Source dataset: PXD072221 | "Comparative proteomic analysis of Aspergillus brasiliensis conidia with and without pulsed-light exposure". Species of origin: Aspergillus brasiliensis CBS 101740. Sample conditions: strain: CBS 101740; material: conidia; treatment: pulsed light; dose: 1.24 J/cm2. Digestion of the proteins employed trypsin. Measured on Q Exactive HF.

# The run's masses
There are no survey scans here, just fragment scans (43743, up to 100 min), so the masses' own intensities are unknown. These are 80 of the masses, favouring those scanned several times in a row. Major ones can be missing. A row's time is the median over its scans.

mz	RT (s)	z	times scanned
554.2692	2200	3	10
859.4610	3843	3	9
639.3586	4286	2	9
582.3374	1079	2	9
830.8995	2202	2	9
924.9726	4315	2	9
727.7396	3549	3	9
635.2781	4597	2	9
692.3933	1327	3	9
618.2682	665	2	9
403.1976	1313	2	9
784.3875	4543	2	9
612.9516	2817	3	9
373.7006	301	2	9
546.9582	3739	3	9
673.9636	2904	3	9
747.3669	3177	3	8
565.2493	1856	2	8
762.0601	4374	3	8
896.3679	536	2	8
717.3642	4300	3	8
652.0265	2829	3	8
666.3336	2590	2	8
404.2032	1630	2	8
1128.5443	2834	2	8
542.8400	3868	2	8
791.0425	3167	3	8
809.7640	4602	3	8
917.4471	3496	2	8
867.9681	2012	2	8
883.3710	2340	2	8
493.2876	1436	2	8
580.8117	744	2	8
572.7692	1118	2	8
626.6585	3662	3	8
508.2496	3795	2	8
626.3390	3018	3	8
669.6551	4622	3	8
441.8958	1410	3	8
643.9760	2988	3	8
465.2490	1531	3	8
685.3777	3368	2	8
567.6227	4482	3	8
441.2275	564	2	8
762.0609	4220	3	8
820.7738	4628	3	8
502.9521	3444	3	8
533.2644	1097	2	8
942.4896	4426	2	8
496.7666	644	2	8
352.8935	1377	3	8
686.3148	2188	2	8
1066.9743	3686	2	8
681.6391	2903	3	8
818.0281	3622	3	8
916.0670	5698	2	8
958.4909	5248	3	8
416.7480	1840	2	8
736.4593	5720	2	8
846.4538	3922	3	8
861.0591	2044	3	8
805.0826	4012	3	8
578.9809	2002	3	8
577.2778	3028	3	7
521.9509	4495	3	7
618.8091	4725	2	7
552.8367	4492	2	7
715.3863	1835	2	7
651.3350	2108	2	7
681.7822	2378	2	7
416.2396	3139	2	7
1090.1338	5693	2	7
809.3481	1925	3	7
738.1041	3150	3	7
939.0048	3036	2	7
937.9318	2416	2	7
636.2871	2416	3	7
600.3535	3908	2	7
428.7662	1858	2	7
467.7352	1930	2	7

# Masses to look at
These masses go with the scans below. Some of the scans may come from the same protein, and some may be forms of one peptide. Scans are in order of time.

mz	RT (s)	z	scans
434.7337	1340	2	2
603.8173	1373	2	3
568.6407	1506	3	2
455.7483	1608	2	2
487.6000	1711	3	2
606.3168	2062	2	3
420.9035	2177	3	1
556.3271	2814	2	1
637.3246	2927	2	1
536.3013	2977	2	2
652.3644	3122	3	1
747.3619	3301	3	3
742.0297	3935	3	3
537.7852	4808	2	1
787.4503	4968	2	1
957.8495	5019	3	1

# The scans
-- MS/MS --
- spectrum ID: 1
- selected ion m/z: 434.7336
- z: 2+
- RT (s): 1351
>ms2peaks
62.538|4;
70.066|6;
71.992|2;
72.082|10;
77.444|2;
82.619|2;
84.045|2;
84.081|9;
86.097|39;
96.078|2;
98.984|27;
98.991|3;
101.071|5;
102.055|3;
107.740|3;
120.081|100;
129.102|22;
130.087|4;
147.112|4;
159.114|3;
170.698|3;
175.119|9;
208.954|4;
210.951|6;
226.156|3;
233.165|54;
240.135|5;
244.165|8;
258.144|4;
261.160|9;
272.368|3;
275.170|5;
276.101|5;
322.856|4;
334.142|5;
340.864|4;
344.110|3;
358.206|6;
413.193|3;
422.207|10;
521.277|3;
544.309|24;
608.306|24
Best candidate: FLSVM[Oxidation]QK
Probability: 98%
Close rivals: none
From: 40S ribosomal protein S22 (ASPBRDRAFT_72679, A0A1L9URM4)
What each peak is:
147.112 → y_1
275.170 → y_2
422.207 → y_3
521.277 → y_4
608.306 → y_5
261.160 → b_2
129.102 → y_1-H2O
130.087 → y_1-NH3
258.144 → y_2-NH3
358.206 → y_3-CH4SO
544.309 → y_5-CH4SO
233.165 → a_2
276.101 → internal M[Oxidation]Q
334.142 → internal SVM[Oxidation]
72.082 → imm(V)
84.045 → imm(Q-NH3)
84.081 → imm(K-NH3)
86.097 → imm(L/I)
101.071 → imm(Q)
120.081 → imm(F)

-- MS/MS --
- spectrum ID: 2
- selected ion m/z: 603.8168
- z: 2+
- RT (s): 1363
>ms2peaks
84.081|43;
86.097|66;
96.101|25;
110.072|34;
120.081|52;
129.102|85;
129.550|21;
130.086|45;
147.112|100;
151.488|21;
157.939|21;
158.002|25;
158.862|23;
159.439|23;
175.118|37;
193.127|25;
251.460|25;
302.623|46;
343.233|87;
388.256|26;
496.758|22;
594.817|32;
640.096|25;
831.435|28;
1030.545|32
Best candidate: unknown

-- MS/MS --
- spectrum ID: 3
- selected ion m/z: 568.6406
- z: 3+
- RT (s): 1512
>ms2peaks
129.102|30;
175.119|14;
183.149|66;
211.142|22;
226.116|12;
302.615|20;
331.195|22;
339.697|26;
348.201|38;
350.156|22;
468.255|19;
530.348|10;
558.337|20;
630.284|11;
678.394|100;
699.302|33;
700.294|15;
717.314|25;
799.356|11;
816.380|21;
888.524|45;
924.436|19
Best candidate: DKSNGQSVPIPLHPSK
Probability: 90%
Close rivals: none
From: Uncharacterized protein (ASPBRDRAFT_37390, A0A1L9V2Y9)
What each peak is:
331.195 → y_3
468.255 → y_4
678.394 → y_6
339.697 → y_6++
888.524 → y_8
630.284 → b_6
717.314 → b_7
816.380 → b_8
129.102 → y_1-H2O
226.116 → b_2-H2O
699.302 → b_7-H2O
700.294 → b_7-NH3
350.156 → b_7-H2O++
799.356 → b_8-NH3
183.149 → internal PI-CO
211.142 → internal PI
348.201 → internal PLH
558.337 → internal PIPLH

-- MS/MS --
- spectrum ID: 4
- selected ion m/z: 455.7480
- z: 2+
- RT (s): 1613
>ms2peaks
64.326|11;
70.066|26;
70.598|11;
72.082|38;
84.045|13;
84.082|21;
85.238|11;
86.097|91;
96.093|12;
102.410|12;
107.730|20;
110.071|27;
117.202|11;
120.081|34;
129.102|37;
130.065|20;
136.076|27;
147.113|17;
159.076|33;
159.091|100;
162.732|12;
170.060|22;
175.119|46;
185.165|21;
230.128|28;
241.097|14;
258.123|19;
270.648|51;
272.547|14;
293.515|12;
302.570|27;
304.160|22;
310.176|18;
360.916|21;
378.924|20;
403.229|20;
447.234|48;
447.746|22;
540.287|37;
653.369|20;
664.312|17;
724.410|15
Best candidate: WAIHVER
Probability: 99%
Close rivals: none
From: Uncharacterized protein (ASPBRDRAFT_37390, A0A1L9V2Y9)
What each peak is:
175.119 → y_1
304.160 → y_2
403.229 → y_3
540.287 → y_4
270.648 → y_4++
653.369 → y_5
724.410 → y_6
258.123 → b_2
230.128 → a_2
447.234 → precursor-NH3++
72.082 → imm(V)
84.045 → imm(E-H2O)
86.097 → imm(L/I)
110.071 → imm(H)
159.091 → imm(W)

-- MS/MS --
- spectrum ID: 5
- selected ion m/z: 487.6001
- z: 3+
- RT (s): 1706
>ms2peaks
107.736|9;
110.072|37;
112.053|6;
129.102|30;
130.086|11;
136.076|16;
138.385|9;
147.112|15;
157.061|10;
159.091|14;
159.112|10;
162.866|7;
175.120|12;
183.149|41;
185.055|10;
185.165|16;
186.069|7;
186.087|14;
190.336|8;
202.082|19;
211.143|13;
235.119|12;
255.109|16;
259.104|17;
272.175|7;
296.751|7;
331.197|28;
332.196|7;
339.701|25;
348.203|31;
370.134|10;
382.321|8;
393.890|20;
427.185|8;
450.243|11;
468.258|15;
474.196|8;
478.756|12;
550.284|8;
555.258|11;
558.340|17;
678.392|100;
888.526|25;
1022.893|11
Relative to scan 3, this peptide measures about 243.12 Da lighter. The peaks in common include that scan's y_3, y_4, y_6, y_6++ and y_8. Shifted by that mass: that scan's b_7 to 474.196 (b_5 here).
Best candidate: SNGQSVPIPLHPSK
Probability: 99%
Close rivals: none
From: Uncharacterized protein (ASPBRDRAFT_37390, A0A1L9V2Y9)
What each peak is:
147.112 → y_1
331.197 → y_3
468.258 → y_4
678.392 → y_6
339.701 → y_6++
888.526 → y_8
202.082 → b_2
259.104 → b_3
474.196 → b_5
129.102 → y_1-H2O
130.086 → y_1-NH3
450.243 → y_4-H2O
185.055 → b_2-NH3
370.134 → b_4-NH3
555.258 → b_6-H2O
183.149 → internal PI-CO
186.087 → internal GQ
211.143 → internal PI
235.119 → internal HP
348.203 → internal PLH
558.340 → internal PIPLH
110.072 → imm(H)

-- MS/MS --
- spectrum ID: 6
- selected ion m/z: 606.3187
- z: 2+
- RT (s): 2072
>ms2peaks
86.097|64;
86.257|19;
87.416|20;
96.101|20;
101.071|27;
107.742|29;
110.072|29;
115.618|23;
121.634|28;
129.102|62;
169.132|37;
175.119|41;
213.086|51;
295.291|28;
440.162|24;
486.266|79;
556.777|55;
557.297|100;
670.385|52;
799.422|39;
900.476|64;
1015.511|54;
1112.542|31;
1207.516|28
Best candidate: VPDTELAPVDR
Probability: 99%
Close rivals: none
From: Tubulin alpha chain (ASPBRDRAFT_57527, A0A1L9UBJ2)
What each peak is:
175.119 → y_1
486.266 → y_4
557.297 → y_5
670.385 → y_6
799.422 → y_7
900.476 → y_8
1015.511 → y_9
1112.542 → y_10
556.777 → y_10++
169.132 → a_2
213.086 → internal PD
86.097 → imm(L/I)

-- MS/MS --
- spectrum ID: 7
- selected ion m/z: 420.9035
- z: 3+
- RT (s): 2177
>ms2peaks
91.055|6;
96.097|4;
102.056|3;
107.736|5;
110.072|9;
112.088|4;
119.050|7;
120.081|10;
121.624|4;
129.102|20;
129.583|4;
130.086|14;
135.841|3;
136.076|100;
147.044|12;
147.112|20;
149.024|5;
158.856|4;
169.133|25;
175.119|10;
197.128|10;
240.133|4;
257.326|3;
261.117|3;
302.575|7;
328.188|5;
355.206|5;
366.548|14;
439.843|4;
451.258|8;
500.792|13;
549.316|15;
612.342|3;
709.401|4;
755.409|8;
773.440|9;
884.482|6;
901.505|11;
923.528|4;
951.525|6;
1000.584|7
Best candidate: YPVQLRDLEK
Probability: 99%
Close rivals: none
From: 40S ribosomal protein S22 (ASPBRDRAFT_72679, A0A1L9URM4)
What each peak is:
147.112 → y_1
773.440 → y_6
901.505 → y_7
451.258 → y_7++
1000.584 → y_8
500.792 → y_8++
549.316 → y_9++
366.548 → y_9+++
129.102 → y_1-H2O
130.086 → y_1-NH3
884.482 → y_7-NH3
169.133 → internal PV-CO
197.128 → internal PV
709.401 → internal PVQLRD
102.056 → imm(E)
112.088 → imm(R-NH3)
136.076 → imm(Y)

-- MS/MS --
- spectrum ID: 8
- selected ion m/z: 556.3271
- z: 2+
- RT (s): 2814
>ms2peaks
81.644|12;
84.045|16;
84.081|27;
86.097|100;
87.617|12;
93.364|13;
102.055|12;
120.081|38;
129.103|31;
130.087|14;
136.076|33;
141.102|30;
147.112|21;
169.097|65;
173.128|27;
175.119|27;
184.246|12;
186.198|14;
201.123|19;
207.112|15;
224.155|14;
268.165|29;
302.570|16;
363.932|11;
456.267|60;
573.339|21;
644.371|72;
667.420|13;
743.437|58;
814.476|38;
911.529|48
Best candidate: ISPAVAEVIGR
Probability: 99%
Close rivals: none
From: FAD-binding PCMH-type domain-containing protein (ASPBRDRAFT_72631, A0A1L9URC6)
What each peak is:
175.119 → y_1
573.339 → y_5
644.371 → y_6
743.437 → y_7
814.476 → y_8
911.529 → y_9
456.267 → y_9++
201.123 → b_2
173.128 → a_2
141.102 → internal PA-CO
169.097 → internal PA
268.165 → internal PAV
84.045 → imm(E-H2O)
86.097 → imm(L/I)
102.055 → imm(E)

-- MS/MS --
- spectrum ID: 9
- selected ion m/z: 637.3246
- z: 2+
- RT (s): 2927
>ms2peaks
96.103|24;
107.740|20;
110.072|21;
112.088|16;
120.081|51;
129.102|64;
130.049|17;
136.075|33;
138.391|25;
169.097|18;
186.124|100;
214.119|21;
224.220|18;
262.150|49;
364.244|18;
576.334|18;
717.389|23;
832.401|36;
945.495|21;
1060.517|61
Best candidate: NVDLDVQLDSR
Probability: 99%
Close rivals: none
From: ABC transporter domain-containing protein (ASPBRDRAFT_46311, A0A1L9UBG9)
What each peak is:
262.150 → y_2
717.389 → y_6
832.401 → y_7
945.495 → y_8
1060.517 → y_9
214.119 → b_2
186.124 → a_2

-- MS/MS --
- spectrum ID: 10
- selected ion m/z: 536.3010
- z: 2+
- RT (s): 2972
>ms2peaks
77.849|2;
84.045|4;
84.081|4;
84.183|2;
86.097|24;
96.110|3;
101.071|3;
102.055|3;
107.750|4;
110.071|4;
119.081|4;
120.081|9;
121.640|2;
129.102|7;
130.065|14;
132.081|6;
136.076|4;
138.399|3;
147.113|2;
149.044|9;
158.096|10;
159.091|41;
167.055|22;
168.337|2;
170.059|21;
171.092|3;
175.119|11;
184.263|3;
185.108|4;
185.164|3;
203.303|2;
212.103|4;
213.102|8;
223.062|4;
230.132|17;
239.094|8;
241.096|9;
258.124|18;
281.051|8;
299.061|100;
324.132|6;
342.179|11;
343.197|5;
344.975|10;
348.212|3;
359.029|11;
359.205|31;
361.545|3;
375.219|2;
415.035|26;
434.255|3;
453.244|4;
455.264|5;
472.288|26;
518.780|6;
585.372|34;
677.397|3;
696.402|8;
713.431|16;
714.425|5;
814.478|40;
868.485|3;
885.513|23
Best candidate: WATQLLPSR
Probability: 99%
Close rivals: none
From: 40S ribosomal protein S22 (ASPBRDRAFT_72679, A0A1L9URM4)
What each peak is:
175.119 → y_1
359.205 → y_3
472.288 → y_4
585.372 → y_5
713.431 → y_6
814.478 → y_7
885.513 → y_8
258.124 → b_2
342.179 → y_3-NH3
455.264 → y_4-NH3
696.402 → y_6-NH3
348.212 → y_6-H2O++
868.485 → y_8-NH3
434.255 → y_8-H2O++
230.132 → a_2
343.197 → internal TQL
84.045 → imm(Q-NH3)
86.097 → imm(L/I)
101.071 → imm(Q)
159.091 → imm(W)

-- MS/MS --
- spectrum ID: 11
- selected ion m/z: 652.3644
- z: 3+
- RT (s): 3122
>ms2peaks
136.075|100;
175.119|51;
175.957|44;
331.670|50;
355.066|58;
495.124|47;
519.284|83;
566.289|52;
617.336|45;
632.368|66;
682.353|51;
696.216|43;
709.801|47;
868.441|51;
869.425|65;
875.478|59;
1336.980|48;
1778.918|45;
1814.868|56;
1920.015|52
Best candidate: no reliable match

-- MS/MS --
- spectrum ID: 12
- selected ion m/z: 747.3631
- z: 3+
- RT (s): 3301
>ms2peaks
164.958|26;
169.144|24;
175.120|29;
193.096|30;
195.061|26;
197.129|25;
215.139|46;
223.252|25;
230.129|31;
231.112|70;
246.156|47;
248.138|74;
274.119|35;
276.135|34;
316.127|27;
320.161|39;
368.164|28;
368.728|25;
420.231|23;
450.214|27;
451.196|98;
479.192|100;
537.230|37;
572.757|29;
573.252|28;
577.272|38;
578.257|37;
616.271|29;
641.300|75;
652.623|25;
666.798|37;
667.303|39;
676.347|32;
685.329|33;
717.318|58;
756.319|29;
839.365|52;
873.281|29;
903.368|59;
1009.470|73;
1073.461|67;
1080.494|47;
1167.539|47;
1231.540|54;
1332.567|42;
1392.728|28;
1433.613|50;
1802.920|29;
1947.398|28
Best candidate: QFGYVVLTTSAGIM[Oxidation]DHEEAR
Probability: 99%
Close rivals: none
From: 40S ribosomal protein S22 (ASPBRDRAFT_72679, A0A1L9URM4)
What each peak is:
175.120 → y_1
246.156 → y_2
641.300 → y_5
756.319 → y_6
903.368 → y_7
1073.461 → y_9
537.230 → y_9++
572.757 → y_10++
1231.540 → y_11
616.271 → y_11++
1332.567 → y_12
666.798 → y_12++
1433.613 → y_13
717.318 → y_13++
276.135 → b_2
839.365 → y_7-CH4SO
1009.470 → y_9-CH4SO
1167.539 → y_11-CH4SO
316.127 → b_3-NH3
479.192 → b_4-NH3
577.272 → b_5-H2O
578.257 → b_5-NH3
676.347 → b_6-H2O
248.138 → a_2
197.129 → internal LT-H2O
215.139 → internal LT
320.161 → internal GYV
667.303 → y_12++ isotope

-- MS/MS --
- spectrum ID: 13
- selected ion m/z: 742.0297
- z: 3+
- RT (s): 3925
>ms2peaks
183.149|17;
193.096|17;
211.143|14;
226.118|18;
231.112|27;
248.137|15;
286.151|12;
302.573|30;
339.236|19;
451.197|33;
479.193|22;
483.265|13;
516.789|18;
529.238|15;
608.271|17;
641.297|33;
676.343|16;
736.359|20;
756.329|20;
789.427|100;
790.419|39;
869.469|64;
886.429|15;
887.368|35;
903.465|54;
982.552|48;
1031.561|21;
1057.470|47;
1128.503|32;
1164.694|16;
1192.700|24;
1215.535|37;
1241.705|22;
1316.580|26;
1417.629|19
Against scan 12, this peptide measures about 16.00 Da lighter. The peaks in common include that scan's y_5 and y_6. Shifted by that mass, divided by the ion's charge: scan 12's y_7 to 887.368, y_9 to 1057.470, y_9++ to 529.238, y_11 to 1215.535, y_11++ to 608.271.
Best candidate: QFGYVVLTTSAGIMDHEEAR
Probability: 90%
Close rivals: none
From: 40S ribosomal protein S22 (ASPBRDRAFT_72679, A0A1L9URM4)
What each peak is:
641.297 → y_5
756.329 → y_6
887.368 → y_7
1057.470 → y_9
529.238 → y_9++
1128.503 → y_10
1215.535 → y_11
608.271 → y_11++
1316.580 → y_12
1417.629 → y_13
479.193 → b_4-NH3
676.343 → b_6-H2O
789.427 → b_7-H2O
248.137 → a_2

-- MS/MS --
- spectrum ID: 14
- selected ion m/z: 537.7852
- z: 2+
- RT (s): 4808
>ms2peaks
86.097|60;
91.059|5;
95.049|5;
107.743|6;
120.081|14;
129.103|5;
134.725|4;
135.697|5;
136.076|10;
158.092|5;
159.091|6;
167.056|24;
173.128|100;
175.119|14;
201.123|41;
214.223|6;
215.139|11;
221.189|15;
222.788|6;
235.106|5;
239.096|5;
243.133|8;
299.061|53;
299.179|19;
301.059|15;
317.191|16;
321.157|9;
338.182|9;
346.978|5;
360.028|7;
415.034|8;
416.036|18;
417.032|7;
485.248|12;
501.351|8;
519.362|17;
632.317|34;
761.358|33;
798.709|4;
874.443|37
Best candidate: SLLEFFYR
Probability: 99%
Close rivals: none
From: peptide-methionine (S)-S-oxide reductase (ASPBRDRAFT_195463, A0A1L9UMH0)
What each peak is:
175.119 → y_1
338.182 → y_2
485.248 → y_3
632.317 → y_4
761.358 → y_5
874.443 → y_6
201.123 → b_2
158.092 → y_1-NH3
321.157 → y_2-NH3
173.128 → a_2
215.139 → internal LE-CO
243.133 → internal LE
86.097 → imm(L/I)
120.081 → imm(F)
136.076 → imm(Y)

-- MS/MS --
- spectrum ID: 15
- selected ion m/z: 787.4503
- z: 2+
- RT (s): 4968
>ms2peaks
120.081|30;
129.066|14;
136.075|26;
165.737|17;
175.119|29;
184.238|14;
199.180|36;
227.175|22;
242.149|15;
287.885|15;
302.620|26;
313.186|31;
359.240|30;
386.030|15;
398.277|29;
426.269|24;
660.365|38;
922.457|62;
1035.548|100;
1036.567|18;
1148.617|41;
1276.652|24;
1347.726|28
Best candidate: LLAGAIIFDSVDIAR
Probability: 99%
Close rivals: none
From: FAD-binding PCMH-type domain-containing protein (ASPBRDRAFT_72631, A0A1L9URC6)
What each peak is:
175.119 → y_1
359.240 → y_3
660.365 → y_6
922.457 → y_8
1035.548 → y_9
1148.617 → y_10
1347.726 → y_13
227.175 → b_2
426.269 → b_5
199.180 → a_2
398.277 → a_5
129.066 → internal AG
242.149 → internal LAG
313.186 → internal LAGA
120.081 → imm(F)

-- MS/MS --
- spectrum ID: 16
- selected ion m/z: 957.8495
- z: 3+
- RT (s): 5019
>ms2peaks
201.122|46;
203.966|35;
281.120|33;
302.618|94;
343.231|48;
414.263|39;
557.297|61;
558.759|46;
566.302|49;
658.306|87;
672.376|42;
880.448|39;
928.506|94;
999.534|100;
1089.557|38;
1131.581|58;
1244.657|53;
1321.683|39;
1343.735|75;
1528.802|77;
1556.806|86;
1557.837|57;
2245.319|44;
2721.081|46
Best candidate: TSSTRGDIVTLLVTEGELAGQTIDAPVK
Probability: 90%
Close rivals: none
From: Transcription elongation factor SPT5 (ASPBRDRAFT_605513, A0A1L9UHM2)
What each peak is:
343.231 → y_3
414.263 → y_4
928.506 → y_9
999.534 → y_10
1528.802 → y_15
1131.581 → b_11
566.302 → b_11++
1244.657 → b_12
1343.735 → b_13
672.376 → b_13++
880.448 → b_17++
557.297 → b_11-H2O++
1556.806 → b_15-NH3
201.122 → internal VT

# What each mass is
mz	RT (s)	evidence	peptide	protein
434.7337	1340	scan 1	FLSVM[Oxidation]QK	40S ribosomal protein S22 (A0A1L9URM4)
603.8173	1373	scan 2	unlabelled	-
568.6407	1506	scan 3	DKSNGQSVPIPLHPSK	Uncharacterized protein (A0A1L9V2Y9)
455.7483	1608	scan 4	WAIHVER	Uncharacterized protein (A0A1L9V2Y9)
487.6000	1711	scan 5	SNGQSVPIPLHPSK	Uncharacterized protein (A0A1L9V2Y9)
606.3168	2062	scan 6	VPDTELAPVDR	Tubulin alpha chain (A0A1L9UBJ2)
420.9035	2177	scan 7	YPVQLRDLEK	40S ribosomal protein S22 (A0A1L9URM4)
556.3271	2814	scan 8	ISPAVAEVIGR	FAD-binding PCMH-type domain-containing protein (A0A1L9URC6)
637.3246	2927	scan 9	NVDLDVQLDSR	ABC transporter domain-containing protein (A0A1L9UBG9)
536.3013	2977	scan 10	WATQLLPSR	40S ribosomal protein S22 (A0A1L9URM4)
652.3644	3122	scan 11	unlabelled	-
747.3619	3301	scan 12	QFGYVVLTTSAGIM[Oxidation]DHEEAR	40S ribosomal protein S22 (A0A1L9URM4)
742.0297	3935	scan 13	QFGYVVLTTSAGIMDHEEAR	40S ribosomal protein S22 (A0A1L9URM4)
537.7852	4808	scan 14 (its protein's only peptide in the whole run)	SLLEFFYR	peptide-methionine (S)-S-oxide reductase (A0A1L9UMH0) (rests on one peptide)
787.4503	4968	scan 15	LLAGAIIFDSVDIAR	FAD-binding PCMH-type domain-containing protein (A0A1L9URC6)
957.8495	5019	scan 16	TSSTRGDIVTLLVTEGELAGQTIDAPVK	Transcription elongation factor SPT5 (A0A1L9UHM2)

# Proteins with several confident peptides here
- Scans 1, 7, 10, 12 and 13: 4 peptides of 40S ribosomal protein S22 (ASPBRDRAFT_72679, A0A1L9URM4). These scans cover residues 37-43 and 79-117 of its 130 residues.
- Scans 3, 4 and 5: 3 peptides of Uncharacterized protein (ASPBRDRAFT_37390, A0A1L9V2Y9). These scans cover residues 22-28 and 32-47 of its 78 residues.
- Scans 8 and 15: 2 peptides of FAD-binding PCMH-type domain-containing protein (ASPBRDRAFT_72631, A0A1L9URC6). These scans cover residues 210-224 and 325-335 of its 465 residues.